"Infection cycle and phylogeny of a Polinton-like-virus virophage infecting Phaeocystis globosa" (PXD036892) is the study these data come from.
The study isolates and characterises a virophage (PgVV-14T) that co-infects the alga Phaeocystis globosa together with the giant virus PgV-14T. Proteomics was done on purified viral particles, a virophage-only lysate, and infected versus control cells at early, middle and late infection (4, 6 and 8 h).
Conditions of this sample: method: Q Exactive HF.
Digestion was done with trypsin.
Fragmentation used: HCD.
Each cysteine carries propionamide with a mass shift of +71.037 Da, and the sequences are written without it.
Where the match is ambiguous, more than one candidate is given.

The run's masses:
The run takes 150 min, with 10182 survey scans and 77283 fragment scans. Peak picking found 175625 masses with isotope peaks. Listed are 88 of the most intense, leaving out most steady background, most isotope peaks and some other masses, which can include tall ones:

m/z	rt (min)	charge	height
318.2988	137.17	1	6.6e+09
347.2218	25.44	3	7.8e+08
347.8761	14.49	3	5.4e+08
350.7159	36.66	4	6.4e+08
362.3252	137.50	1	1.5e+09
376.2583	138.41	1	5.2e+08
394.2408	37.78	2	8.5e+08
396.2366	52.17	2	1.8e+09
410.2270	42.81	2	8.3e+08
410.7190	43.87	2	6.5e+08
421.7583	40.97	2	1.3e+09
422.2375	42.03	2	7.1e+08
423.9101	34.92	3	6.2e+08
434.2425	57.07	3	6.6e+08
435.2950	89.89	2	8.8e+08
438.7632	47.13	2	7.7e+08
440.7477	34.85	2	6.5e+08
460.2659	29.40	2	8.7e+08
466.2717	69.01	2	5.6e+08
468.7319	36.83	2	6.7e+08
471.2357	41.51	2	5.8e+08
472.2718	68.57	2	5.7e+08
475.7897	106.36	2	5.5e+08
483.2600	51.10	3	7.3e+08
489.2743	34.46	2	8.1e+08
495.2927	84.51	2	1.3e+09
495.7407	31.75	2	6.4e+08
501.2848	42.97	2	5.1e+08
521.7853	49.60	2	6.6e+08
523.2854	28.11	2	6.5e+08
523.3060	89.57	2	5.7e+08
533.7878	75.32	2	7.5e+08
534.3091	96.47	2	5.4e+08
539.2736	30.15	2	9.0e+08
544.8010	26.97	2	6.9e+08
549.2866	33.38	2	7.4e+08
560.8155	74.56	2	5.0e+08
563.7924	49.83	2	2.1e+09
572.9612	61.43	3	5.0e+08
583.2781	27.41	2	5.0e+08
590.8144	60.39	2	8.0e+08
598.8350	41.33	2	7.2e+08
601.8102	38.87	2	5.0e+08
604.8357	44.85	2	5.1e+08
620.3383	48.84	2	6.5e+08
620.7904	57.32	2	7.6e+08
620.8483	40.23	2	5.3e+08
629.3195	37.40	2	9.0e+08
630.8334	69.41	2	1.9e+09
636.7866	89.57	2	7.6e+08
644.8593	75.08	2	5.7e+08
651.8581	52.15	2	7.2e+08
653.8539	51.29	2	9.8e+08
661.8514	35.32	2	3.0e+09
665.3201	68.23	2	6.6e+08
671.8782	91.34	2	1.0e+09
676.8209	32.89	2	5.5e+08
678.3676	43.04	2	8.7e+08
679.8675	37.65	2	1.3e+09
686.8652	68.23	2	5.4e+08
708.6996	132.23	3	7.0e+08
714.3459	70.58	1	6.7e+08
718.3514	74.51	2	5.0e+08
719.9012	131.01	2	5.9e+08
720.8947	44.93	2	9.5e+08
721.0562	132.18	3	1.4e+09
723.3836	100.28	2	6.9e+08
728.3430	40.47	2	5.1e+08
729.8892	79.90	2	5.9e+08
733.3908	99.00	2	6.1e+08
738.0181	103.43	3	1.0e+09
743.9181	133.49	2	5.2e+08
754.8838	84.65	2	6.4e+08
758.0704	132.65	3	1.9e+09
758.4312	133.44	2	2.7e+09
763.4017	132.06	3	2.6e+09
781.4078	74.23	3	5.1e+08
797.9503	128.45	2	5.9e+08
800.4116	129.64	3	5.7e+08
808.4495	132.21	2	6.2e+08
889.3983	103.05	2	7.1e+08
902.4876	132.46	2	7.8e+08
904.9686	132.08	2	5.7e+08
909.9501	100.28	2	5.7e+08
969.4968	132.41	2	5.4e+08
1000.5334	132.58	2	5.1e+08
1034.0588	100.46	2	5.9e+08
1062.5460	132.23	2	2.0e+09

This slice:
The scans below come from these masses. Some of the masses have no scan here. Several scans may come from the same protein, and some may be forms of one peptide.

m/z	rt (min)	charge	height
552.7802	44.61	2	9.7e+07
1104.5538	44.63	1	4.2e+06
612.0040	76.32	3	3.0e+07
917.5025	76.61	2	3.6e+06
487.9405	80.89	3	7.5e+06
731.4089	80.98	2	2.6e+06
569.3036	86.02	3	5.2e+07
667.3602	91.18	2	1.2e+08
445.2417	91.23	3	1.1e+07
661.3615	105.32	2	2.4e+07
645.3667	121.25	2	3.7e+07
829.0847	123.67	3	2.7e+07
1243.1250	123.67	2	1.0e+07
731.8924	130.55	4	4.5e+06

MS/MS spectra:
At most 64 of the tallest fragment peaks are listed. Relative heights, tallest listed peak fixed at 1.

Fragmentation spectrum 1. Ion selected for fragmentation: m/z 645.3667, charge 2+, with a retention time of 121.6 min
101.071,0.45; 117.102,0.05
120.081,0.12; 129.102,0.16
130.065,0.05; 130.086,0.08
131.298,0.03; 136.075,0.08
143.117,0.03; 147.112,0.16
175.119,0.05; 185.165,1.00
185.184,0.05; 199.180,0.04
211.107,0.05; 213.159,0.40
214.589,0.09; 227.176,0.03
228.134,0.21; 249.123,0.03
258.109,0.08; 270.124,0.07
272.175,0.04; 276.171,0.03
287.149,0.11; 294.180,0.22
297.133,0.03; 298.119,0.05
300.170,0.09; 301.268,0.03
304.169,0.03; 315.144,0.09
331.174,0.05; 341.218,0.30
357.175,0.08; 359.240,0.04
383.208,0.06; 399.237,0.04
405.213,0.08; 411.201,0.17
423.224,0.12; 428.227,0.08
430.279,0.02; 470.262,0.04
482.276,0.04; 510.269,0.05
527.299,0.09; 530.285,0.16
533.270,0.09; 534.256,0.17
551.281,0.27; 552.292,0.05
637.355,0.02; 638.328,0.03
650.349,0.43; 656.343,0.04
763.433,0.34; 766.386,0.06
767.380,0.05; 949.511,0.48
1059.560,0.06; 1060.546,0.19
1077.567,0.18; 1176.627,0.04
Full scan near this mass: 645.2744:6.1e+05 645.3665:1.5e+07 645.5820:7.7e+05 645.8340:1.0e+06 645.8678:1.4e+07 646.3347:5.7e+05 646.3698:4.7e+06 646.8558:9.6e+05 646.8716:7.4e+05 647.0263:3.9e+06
Fragment assignments: 147.112 (y1 +K) | 294.180 (y2 +F) | 423.224 (y3 +E) | 551.281 (y4 +Q) | 650.349 (y5 +V) | 763.433 (y6 +L) | 949.511 (y7 +W) | 1077.567 (y8 +Q) | 1176.627 (y9 +V) | 213.159 (b2 +IV) | 341.218 (b3 +Q) | 527.299 (b4 +W) | 129.102 (y1-H2O) | 130.086 (y1-NH3) | 276.171 (y2-H2O) | 405.213 (y3-H2O) | 533.270 (y4-H2O) | 534.256 (y4-NH3) | 1059.560 (y8-H2O) | 1060.546 (y8-NH3) | 530.285 (y8-H2O++) | 510.269 (b4-NH3) | 185.165 (a2) | 228.134 (internal-VQ) | 258.109 (internal-QE) | 272.175 (internal-WL-CO) | 287.149 (internal-QW-CO) | 300.170 (internal-WL) | 315.144 (internal-QW) | 357.175 (internal-VQE) | 399.237 (internal-WLV) | 428.227 (internal-QWL) | 470.262 (internal-LVQE) | 101.071 (Imm-Q) | 120.081 (Imm-F)
Proposed sequence: IVQWLVQEFK (confidence 99%)
Source protein: Chaperone protein DnaK (dnaK, R9ZRZ3, Phaeocystis globosa)

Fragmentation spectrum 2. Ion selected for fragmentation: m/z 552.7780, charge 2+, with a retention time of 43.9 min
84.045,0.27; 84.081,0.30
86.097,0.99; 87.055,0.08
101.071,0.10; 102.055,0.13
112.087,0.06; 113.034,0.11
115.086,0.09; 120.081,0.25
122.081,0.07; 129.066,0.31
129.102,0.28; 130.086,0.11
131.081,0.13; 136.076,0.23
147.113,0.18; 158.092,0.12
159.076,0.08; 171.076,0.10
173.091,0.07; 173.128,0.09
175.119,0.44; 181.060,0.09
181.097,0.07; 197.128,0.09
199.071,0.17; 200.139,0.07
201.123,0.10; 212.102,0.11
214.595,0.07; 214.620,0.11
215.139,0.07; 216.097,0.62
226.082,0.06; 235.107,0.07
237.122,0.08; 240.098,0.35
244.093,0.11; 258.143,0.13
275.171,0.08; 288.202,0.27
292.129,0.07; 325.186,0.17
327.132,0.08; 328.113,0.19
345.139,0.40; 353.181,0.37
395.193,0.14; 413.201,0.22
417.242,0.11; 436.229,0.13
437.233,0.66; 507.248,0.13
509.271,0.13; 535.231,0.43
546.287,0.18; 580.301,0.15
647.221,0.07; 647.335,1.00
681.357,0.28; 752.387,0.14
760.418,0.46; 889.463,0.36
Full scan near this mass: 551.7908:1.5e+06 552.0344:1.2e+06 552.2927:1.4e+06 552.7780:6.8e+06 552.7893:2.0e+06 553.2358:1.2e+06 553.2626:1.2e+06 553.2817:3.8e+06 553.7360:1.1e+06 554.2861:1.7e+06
Fragment assignments: 175.119 (y1 +R) | 288.202 (y2 +L) | 417.242 (y3 +E) | 546.287 (y4 +E) | 647.335 (y5 +T) | 760.418 (y6 +I) | 889.463 (y7 +E) | 216.097 (b2 +TN) | 345.139 (b3 +E) | 158.092 (y1-NH3) | 436.229 (y7-H2O++) | 199.071 (b2-NH3) | 327.132 (b3-H2O) | 328.113 (b3-NH3) | 197.128 (internal-IT-H2O) | 215.139 (internal-IT) | 226.082 (internal-NE-H2O) | 244.093 (internal-NE) | 84.045 (Imm-E-H2O) | 86.097 (Imm-L/I) | 87.055 (Imm-N) | 102.055 (Imm-E) | 112.087 (Imm-R-NH3)
Proposed sequence: TNEITEELR (confidence 99%)
Source protein: Chaperone protein DnaK (dnaK, R9ZRZ3, Phaeocystis globosa)

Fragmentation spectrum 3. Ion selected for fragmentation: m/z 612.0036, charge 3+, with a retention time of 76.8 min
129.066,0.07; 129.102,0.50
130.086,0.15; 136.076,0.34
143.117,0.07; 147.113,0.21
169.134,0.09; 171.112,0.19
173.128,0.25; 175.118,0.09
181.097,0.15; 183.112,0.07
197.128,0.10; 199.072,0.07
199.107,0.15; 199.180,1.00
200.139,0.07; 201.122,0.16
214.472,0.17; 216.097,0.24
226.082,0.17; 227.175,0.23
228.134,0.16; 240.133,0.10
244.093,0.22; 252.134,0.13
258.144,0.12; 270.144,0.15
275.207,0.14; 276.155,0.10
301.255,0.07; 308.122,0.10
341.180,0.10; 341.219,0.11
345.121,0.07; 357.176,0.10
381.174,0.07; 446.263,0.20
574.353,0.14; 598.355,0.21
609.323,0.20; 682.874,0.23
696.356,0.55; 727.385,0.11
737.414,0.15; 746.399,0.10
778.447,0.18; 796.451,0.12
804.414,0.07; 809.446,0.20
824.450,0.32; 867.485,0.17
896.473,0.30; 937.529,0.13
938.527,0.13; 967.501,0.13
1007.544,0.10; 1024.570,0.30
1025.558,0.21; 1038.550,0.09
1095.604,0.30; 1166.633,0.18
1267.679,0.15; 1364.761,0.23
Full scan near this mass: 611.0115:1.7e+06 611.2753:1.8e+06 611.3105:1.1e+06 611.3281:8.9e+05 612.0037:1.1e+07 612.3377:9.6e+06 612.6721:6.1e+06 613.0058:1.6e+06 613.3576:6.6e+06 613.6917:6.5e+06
Fragment assignments: 147.113 (y1 +K) | 275.207 (y2 +K) | 574.353 (y5 +GLE) | 737.414 (y6 +Y) | 824.450 (y7 +S) | 937.529 (y8 +L) | 1024.570 (y9 +S) | 1095.604 (y10 +A) | 1166.633 (y11 +A) | 1267.679 (y12 +T) | 1364.761 (y13 +P) | 682.874 (y13++) | 804.414 (y15++ +NE) | 227.175 (b2 +II) | 341.219 (b3 +N) | 129.102 (y1-H2O) | 130.086 (y1-NH3) | 1007.544 (y9-NH3) | 199.180 (a2) | 252.134 (internal-PTA-H2O) | 270.144 (internal-PTA) | 308.122 (internal-SYG) | 341.180 (internal-PTAA) | 357.176 (internal-INE) | 136.076 (Imm-Y) | 938.527 (y8 M+1)
Proposed sequence: IINEPTAASLSYGLEKK (confidence 99%)
Source protein: Chaperone protein DnaK (dnaK, R9ZRZ3, Phaeocystis globosa)

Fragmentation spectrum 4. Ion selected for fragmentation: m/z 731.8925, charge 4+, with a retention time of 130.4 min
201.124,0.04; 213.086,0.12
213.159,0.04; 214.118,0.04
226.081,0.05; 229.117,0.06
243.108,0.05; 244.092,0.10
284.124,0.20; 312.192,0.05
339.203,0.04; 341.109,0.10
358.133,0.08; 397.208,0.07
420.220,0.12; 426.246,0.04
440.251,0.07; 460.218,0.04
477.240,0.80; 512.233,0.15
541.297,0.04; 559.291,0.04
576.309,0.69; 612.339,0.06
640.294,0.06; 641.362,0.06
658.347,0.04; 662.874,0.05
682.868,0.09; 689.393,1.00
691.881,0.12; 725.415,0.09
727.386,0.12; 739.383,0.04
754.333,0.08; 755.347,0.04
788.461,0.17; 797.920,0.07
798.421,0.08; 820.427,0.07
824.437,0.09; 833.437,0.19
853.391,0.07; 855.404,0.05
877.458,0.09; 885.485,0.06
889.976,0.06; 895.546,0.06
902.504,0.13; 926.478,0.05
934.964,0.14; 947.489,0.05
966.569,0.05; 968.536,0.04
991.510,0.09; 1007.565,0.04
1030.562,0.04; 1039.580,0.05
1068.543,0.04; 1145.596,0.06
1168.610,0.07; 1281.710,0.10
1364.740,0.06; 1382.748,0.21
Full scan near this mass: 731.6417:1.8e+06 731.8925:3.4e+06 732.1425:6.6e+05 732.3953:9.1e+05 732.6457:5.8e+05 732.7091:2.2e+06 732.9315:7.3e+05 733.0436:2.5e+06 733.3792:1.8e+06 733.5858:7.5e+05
Fragment assignments: 420.220 (y4) | 477.240 (y5 +G) | 576.309 (y6 +V) | 689.393 (y7 +L) | 788.461 (y8 +V) | 902.504 (y9 +N) | 1030.562 (y10 +Q) | 1145.596 (y11 +D) | 312.192 (b3 +TPI) | 440.251 (b4 +Q) | 541.297 (b5 +T) | 612.339 (b6 +A) | 725.415 (b7 +L) | 968.536 (b9 +KD) | 1039.580 (b10 +A) | 1168.610 (b11 +E) | 1281.710 (b12 +L) | 641.362 (b12++) | 1382.748 (b13 +T) | 691.881 (b13++) | 797.920 (b15++ +PD) | 833.437 (b16++ +A) | 889.976 (b17++ +I) | 947.489 (b18++ +D) | 1068.543 (b20++ +QN) | 460.218 (y5-NH3) | 885.485 (y9-NH3) | 1364.740 (b13-H2O) | 682.868 (b13-H2O++) | 824.437 (b16-H2O++) | 727.386 (parent-NH3++++) | 201.124 (internal-ID-CO) | 213.086 (internal-PD) | 213.159 (internal-VL) | 214.118 (internal-NV) | 229.117 (internal-ID) | 243.108 (internal-QN) | 244.092 (internal-DQ) | 284.124 (internal-PDA) | 339.203 (internal-PIQ) | 358.133 (internal-DQN) | 397.208 (internal-PDAI) | 512.233 (internal-PDAID) | 640.294 (internal-PDAIDQ) | 798.421 (b15++ M+1)
Proposed sequence: TPIQTALKDAELTPDAIDQNVLVGGSTR picked at isotope +1 (confidence 99%)
Source protein: Chaperone protein DnaK (dnaK, R9ZRZ3, Phaeocystis globosa)

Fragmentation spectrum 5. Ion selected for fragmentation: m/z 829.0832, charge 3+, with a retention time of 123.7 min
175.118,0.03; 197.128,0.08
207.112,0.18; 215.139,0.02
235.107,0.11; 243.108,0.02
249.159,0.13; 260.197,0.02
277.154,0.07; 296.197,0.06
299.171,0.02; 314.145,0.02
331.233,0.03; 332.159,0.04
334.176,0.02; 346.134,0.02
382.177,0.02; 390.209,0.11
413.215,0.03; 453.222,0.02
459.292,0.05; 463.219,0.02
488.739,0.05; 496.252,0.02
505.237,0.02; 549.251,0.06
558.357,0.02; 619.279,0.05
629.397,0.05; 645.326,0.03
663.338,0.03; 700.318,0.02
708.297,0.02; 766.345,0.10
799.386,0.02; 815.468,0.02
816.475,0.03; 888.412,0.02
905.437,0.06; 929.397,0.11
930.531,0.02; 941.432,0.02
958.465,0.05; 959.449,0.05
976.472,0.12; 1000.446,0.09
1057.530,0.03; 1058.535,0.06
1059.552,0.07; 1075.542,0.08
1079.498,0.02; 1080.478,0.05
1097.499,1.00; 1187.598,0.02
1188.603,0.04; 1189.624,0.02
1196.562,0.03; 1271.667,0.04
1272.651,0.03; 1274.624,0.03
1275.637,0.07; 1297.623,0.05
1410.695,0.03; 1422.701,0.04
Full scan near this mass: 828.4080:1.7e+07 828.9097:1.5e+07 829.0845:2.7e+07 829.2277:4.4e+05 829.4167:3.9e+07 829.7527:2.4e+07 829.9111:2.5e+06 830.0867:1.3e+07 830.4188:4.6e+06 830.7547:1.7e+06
Fragment assignments: 175.118 (y1 +R) | 390.209 (y3 +SQ) | 505.237 (y4 +D) | 619.279 (y5 +N) | 766.345 (y6 +F) | 929.397 (y7 +Y) | 1000.446 (y8 +A) | 1097.499 (y9 +P) | 549.251 (y9++) | 1196.562 (y10 +V) | 1297.623 (y11 +T) | 1410.695 (y12 +I) | 277.154 (b2 +YL) | 334.176 (b3 +G) | 463.219 (b4 +E) | 663.338 (b6 +TV) | 905.437 (b8 +NQ) | 976.472 (b9 +A) | 1075.542 (b10 +V) | 1079.498 (y9-H2O) | 1080.478 (y9-NH3) | 645.326 (b6-H2O) | 888.412 (b8-NH3) | 958.465 (b9-H2O) | 959.449 (b9-NH3) | 1057.530 (b10-H2O) | 1271.667 (b12-H2O) | 1272.651 (b12-NH3) | 249.159 (a2) | 197.128 (internal-VP) | 207.112 (internal-AY-CO) | 215.139 (internal-IT) | 235.107 (internal-AY) | 243.108 (internal-NQ) | 299.171 (internal-QAV) | 314.145 (internal-NQA) | 332.159 (internal-PAY) | 382.177 (internal-AYF) | 413.215 (internal-VNQA) | 708.297 (internal-PAYFND)
Proposed sequence: YLGETVNQAVITVPAYFNDSQR (confidence 99%)
Source protein: Chaperone protein DnaK (dnaK, R9ZRZ3, Phaeocystis globosa)

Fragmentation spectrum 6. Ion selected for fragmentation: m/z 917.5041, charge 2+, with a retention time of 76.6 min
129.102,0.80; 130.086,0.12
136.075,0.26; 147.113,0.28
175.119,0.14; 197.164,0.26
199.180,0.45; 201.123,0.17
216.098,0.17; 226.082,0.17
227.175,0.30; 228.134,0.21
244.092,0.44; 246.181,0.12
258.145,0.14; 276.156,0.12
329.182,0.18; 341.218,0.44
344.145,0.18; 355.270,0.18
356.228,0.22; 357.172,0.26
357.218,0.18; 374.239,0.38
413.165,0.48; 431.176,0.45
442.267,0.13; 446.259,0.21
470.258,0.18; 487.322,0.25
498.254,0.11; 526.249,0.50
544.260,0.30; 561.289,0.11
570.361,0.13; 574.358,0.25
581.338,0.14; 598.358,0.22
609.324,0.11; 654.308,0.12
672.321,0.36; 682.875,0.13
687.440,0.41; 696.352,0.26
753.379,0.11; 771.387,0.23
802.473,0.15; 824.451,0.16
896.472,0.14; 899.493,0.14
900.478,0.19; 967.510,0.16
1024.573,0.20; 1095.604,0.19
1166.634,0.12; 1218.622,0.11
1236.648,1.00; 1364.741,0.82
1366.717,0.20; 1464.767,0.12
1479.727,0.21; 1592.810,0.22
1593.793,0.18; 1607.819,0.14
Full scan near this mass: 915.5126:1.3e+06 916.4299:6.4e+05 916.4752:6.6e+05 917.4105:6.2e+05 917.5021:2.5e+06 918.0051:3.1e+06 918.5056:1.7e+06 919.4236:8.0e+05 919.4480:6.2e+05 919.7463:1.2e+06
Same neutral mass as scan 3, at another charge and at about the same time. Shared peaks include scan 3's y1, y5, y7, y9, y10, y11, y13 and y13++.
Fragment assignments: 147.113 (y1 +K) | 574.358 (y5) | 824.451 (y7 +SY) | 1024.573 (y9 +SL) | 1095.604 (y10 +A) | 1166.634 (y11 +A) | 1364.741 (y13 +PT) | 682.875 (y13++) | 1607.819 (y15 +NE) | 227.175 (b2 +II) | 341.218 (b3 +N) | 470.258 (b4 +E) | 129.102 (y1-H2O) | 130.086 (y1-NH3) | 199.180 (a2) | 442.267 (a4) | 136.075 (Imm-Y)
Proposed sequence: IINEPTAASLSYGLEKK (confidence 90%); else IINEPTAASLSYGLKEK (confidence 5%)
Source protein: Chaperone protein DnaK (dnaK, R9ZRZ3, Phaeocystis globosa)

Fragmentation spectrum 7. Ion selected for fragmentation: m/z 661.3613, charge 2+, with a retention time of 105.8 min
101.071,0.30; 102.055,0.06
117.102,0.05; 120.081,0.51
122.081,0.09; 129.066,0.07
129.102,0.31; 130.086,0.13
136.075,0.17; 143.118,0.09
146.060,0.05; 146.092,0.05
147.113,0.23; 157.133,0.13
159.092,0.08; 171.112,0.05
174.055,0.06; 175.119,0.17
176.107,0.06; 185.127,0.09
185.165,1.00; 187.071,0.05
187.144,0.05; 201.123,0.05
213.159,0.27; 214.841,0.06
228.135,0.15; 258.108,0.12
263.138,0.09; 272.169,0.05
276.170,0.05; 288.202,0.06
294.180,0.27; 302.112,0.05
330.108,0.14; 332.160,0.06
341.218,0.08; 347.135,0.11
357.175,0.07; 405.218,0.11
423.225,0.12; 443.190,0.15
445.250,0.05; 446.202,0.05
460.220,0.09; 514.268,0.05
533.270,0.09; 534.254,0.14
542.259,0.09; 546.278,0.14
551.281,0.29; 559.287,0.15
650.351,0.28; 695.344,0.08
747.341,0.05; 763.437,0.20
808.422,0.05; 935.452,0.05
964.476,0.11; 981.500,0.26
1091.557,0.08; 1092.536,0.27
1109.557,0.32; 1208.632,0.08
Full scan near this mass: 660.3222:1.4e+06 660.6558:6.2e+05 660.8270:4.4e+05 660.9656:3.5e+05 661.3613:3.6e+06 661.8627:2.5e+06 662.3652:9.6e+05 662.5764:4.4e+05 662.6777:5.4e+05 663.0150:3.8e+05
Against scan 1, this peptide measures about 31.99 Da heavier. The peaks in common include that scan's b2, b3, y1, y2, y3, y4, y5 and y6. Shifted by that mass: that scan's b4 to 559.287, y7 to 981.500, y8 to 1109.557, y9 to 1208.632.
Fragment assignments: 147.113 (y1 +K) | 294.180 (y2 +F) | 423.225 (y3 +E) | 551.281 (y4 +Q) | 650.351 (y5 +V) | 763.437 (y6 +L) | 981.500 (y7 +W(+31.99)) | 1109.557 (y8 +Q) | 1208.632 (y9 +V) | 213.159 (b2 +IV) | 341.218 (b3 +Q) | 559.287 (b4 +W(+31.99)) | 129.102 (y1-H2O) | 130.086 (y1-NH3) | 276.170 (y2-H2O) | 405.218 (y3-H2O) | 533.270 (y4-H2O) | 534.254 (y4-NH3) | 964.476 (y7-NH3) | 1091.557 (y8-H2O) | 1092.536 (y8-NH3) | 546.278 (y8-H2O++) | 542.259 (b4-NH3) | 185.165 (a2) | 228.135 (internal-VQ) | 258.108 (internal-QE) | 332.160 (internal-W(+31.99)L) | 347.135 (internal-QW(+31.99)) | 357.175 (internal-VQE) | 446.202 (internal-VQW(+31.99)) | 460.220 (internal-QW(+31.99)L) | 101.071 (Imm-Q) | 102.055 (Imm-E) | 120.081 (Imm-F) | 159.092 (Imm-W)
Proposed sequence: IVQW(+31.99)LVQEFK (confidence 90%)
Source protein: Chaperone protein DnaK (dnaK, R9ZRZ3, Phaeocystis globosa)

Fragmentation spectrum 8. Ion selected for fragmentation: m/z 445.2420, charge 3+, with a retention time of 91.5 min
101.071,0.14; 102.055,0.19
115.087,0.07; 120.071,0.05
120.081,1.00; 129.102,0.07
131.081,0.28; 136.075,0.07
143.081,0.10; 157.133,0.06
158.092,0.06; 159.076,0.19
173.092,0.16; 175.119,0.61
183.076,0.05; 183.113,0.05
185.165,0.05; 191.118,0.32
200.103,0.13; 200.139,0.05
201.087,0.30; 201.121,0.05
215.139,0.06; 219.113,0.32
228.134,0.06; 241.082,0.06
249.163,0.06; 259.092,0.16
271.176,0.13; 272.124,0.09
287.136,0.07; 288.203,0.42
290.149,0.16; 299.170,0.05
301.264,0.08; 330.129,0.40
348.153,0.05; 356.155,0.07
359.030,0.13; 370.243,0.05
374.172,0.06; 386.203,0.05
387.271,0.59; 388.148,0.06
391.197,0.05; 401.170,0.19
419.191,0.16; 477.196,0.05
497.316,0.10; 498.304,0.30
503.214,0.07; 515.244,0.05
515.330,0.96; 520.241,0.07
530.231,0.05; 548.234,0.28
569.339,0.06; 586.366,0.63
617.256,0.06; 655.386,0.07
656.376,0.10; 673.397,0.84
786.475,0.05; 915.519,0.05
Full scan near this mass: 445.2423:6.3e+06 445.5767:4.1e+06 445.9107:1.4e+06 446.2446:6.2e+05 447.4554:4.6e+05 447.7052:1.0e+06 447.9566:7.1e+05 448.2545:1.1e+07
Fragment assignments: 175.119 (y1 +R) | 288.203 (y2 +L) | 387.271 (y3 +V) | 515.330 (y4 +Q) | 586.366 (y5 +A) | 673.397 (y6 +S) | 786.475 (y7 +I) | 915.519 (y8 +E) | 219.113 (b2 +FA) | 290.149 (b3 +A) | 419.191 (b4 +E) | 548.234 (b5 +E) | 158.092 (y1-NH3) | 271.176 (y2-NH3) | 370.243 (y3-NH3) | 497.316 (y4-H2O) | 498.304 (y4-NH3) | 569.339 (y5-NH3) | 655.386 (y6-H2O) | 656.376 (y6-NH3) | 191.118 (a2) | 391.197 (a4) | 520.241 (a5) | 115.087 (internal-AA-CO) | 131.081 (internal-SA-CO) | 143.081 (internal-AA) | 159.076 (internal-SA) | 173.092 (internal-AE-CO) | 183.076 (internal-AE-H2O) | 183.113 (internal-IS-H2O) | 200.103 (internal-AQ) | 200.139 (internal-QV-CO) | 201.087 (internal-AE) | 201.121 (internal-IS) | 228.134 (internal-QV) | 241.082 (internal-EE-H2O) | 259.092 (internal-EE) | 272.124 (internal-AAE) | 287.136 (internal-SAQ) | 299.170 (internal-AQV) | 330.129 (internal-AEE) | 386.203 (internal-SAQV) | 101.071 (Imm-Q) | 102.055 (Imm-E) | 120.081 (Imm-F)
Proposed sequence: FAAEEISAQVLR (confidence 99%)
Source protein: Chaperone protein DnaK (dnaK, R9ZRZ3, Phaeocystis globosa)

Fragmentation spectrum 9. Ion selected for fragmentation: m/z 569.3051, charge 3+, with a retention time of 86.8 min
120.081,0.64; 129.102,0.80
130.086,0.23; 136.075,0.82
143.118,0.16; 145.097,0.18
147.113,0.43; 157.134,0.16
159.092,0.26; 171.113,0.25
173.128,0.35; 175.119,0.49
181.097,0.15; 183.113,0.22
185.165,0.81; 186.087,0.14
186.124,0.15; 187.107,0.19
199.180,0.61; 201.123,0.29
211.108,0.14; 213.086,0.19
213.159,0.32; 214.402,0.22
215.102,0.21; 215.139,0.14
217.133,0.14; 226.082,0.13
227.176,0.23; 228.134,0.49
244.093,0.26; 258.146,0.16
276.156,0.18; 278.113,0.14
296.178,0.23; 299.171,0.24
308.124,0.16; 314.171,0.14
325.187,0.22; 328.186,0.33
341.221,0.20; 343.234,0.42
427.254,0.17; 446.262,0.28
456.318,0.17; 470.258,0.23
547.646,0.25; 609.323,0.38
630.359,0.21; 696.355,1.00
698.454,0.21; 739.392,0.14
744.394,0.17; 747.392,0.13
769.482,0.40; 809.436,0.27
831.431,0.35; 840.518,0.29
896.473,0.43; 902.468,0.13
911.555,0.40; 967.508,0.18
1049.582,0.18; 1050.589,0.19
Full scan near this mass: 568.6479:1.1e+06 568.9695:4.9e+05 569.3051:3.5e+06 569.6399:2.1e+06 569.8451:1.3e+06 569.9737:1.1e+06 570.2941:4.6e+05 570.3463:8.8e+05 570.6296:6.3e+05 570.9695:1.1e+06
Compared with scan 3, the neutral mass is about 128.10 Da lighter. Recurring here: scan 3's b2, b3 and y1. Shifted by that mass: scan 3's y5 to 446.262 (y4 here), y6 to 609.323 (y5 here), y7 to 696.355 (y6 here), y8 to 809.436 (y7 here), y9 to 896.473 (y8 here).
Fragment assignments: 147.113 (y1 +K) | 276.156 (y2 +E) | 446.262 (y4 +GL) | 609.323 (y5 +Y) | 696.355 (y6 +S) | 809.436 (y7 +L) | 896.473 (y8 +S) | 967.508 (y9 +A) | 227.176 (b2 +II) | 341.221 (b3 +N) | 470.258 (b4 +E) | 739.392 (b7 +PTA) | 129.102 (y1-H2O) | 130.086 (y1-NH3) | 258.146 (y2-H2O) | 199.180 (a2) | 308.124 (internal-SYG) | 136.075 (Imm-Y)
Proposed sequence: IINEPTAASLSYGLEK (confidence 99%)
Source protein: Chaperone protein DnaK (dnaK, R9ZRZ3, Phaeocystis globosa)

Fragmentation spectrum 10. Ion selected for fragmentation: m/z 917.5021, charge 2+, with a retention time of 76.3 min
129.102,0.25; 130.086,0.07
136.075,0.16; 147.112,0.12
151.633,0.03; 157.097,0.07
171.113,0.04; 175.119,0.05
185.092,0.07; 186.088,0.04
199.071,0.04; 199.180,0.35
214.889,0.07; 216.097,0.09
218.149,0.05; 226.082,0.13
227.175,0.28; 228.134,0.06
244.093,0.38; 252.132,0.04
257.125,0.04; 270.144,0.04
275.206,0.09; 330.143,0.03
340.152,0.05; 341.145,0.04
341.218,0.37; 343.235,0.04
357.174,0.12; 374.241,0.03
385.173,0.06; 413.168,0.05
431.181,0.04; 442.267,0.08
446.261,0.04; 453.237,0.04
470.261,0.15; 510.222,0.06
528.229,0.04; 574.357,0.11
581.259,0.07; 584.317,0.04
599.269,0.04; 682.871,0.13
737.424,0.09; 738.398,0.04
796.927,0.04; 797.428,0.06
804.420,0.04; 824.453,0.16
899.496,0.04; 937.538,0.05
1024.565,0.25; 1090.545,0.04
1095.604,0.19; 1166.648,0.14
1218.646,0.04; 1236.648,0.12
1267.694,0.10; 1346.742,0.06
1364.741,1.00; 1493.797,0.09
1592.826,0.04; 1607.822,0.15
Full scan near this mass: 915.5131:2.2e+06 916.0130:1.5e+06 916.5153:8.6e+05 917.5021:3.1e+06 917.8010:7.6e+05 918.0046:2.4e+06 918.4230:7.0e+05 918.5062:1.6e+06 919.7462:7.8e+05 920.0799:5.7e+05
Same neutral mass as scan 3, at another charge and at about the same time. Shared peaks include that scan's y8, y9, y10, y11, y12, y13, y13++ and y15++.
Fragment assignments: 147.112 (y1 +K) | 275.206 (y2 +K) | 574.357 (y5 +GLE) | 737.424 (y6 +Y) | 824.453 (y7 +S) | 937.538 (y8 +L) | 1024.565 (y9 +S) | 1095.604 (y10 +A) | 1166.648 (y11 +A) | 1267.694 (y12 +T) | 1364.741 (y13 +P) | 682.871 (y13++) | 1493.797 (y14 +E) | 1607.822 (y15 +N) | 804.420 (y15++) | 227.175 (b2 +II) | 341.218 (b3 +N) | 470.261 (b4 +E) | 129.102 (y1-H2O) | 130.086 (y1-NH3) | 1346.742 (y13-H2O) | 738.398 (y14-H2O++) | 453.237 (b4-NH3) | 199.180 (a2) | 442.267 (a4) | 171.113 (internal-GL) | 216.097 (internal-NE-CO) | 226.082 (internal-NE-H2O) | 228.134 (internal-IN) | 244.093 (internal-NE) | 252.132 (internal-PTA-H2O) | 270.144 (internal-PTA) | 341.145 (internal-NEP) | 357.174 (internal-INE) | 136.075 (Imm-Y)
Proposed sequence: IINEPTAASLSYGLEKK (confidence 99%)
Source protein: Chaperone protein DnaK (dnaK, R9ZRZ3, Phaeocystis globosa)

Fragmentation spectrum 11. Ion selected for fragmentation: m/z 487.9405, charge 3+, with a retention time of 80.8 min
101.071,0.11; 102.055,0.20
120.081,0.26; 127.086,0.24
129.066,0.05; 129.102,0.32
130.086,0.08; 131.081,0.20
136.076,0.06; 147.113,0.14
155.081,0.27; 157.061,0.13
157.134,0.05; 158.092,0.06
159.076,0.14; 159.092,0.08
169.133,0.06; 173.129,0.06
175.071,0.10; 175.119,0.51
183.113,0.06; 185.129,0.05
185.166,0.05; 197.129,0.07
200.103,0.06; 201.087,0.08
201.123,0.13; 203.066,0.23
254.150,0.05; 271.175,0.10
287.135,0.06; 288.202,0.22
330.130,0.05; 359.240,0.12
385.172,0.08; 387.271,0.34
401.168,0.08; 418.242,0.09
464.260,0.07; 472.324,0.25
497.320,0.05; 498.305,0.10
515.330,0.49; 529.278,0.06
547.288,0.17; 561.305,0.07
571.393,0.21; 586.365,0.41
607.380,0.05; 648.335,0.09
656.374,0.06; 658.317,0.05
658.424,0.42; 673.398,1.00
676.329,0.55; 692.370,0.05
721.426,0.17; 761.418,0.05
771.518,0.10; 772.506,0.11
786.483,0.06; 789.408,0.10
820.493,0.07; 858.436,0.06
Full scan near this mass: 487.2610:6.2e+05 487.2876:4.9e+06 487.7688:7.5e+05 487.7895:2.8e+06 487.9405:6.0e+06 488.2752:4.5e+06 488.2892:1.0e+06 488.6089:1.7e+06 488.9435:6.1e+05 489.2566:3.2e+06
Against scan 8, this peptide measures about 128.10 Da heavier. Shared peaks include that scan's y1, y2, y3, y4, y5, y6 and y7. Shifted by that mass: that scan's b3 to 418.242 (b4 here), b4 to 547.288 (b5 here), b5 to 676.329 (b6 here).
Fragment assignments: 175.119 (y1 +R) | 288.202 (y2 +L) | 387.271 (y3 +V) | 515.330 (y4 +Q) | 586.365 (y5 +A) | 673.398 (y6 +S) | 786.483 (y7 +I) | 418.242 (b4) | 547.288 (b5 +E) | 676.329 (b6 +E) | 789.408 (b7 +I) | 158.092 (y1-NH3) | 271.175 (y2-NH3) | 497.320 (y4-H2O) | 498.305 (y4-NH3) | 656.374 (y6-NH3) | 529.278 (b5-H2O) | 658.317 (b6-H2O) | 858.436 (b8-H2O) | 648.335 (a6) | 761.418 (a7) | 131.081 (internal-SA-CO) | 159.076 (internal-SA) | 173.129 (internal-IS-CO) | 183.113 (internal-IS-H2O) | 200.103 (internal-AQ) | 201.087 (internal-AE) | 201.123 (internal-IS) | 287.135 (internal-SAQ) | 330.130 (internal-AEE) | 401.168 (internal-AAEE) | 101.071 (Imm-Q) | 102.055 (Imm-E) | 120.081 (Imm-F)
Proposed sequence: KFAAEEISAQVLR (confidence 99%)
Source protein: Chaperone protein DnaK (dnaK, R9ZRZ3, Phaeocystis globosa)

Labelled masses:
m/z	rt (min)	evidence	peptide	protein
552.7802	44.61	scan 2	TNEITEELR	dnaK
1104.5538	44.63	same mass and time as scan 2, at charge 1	TNEITEELR	dnaK
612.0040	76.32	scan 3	IINEPTAASLSYGLEKK	dnaK
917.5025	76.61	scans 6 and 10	IINEPTAASLSYGLEKK	dnaK
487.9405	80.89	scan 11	KFAAEEISAQVLR	dnaK
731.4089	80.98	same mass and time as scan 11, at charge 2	KFAAEEISAQVLR	dnaK
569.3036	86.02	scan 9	IINEPTAASLSYGLEK	dnaK
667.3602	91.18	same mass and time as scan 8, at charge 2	FAAEEISAQVLR	dnaK
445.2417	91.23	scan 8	FAAEEISAQVLR	dnaK
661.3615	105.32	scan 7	IVQW(+31.99)LVQEFK	dnaK
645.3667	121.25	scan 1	IVQWLVQEFK	dnaK
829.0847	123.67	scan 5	YLGETVNQAVITVPAYFNDSQR	dnaK
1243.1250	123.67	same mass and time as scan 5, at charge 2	YLGETVNQAVITVPAYFNDSQR	dnaK
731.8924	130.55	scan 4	TPIQTALKDAELTPDAIDQNVLVGGSTR picked at isotope +1	dnaK

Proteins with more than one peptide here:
- Scans 1, 2, 3, 4, 5, 6, 7, 8, 9, 10 and 11: 8 peptides of Chaperone protein DnaK (dnaK, R9ZRZ3, Phaeocystis globosa). These scans cover residues 77-85, 108-120, 129-150, 167-183, 230-239 and 312-339 of its 620 residues.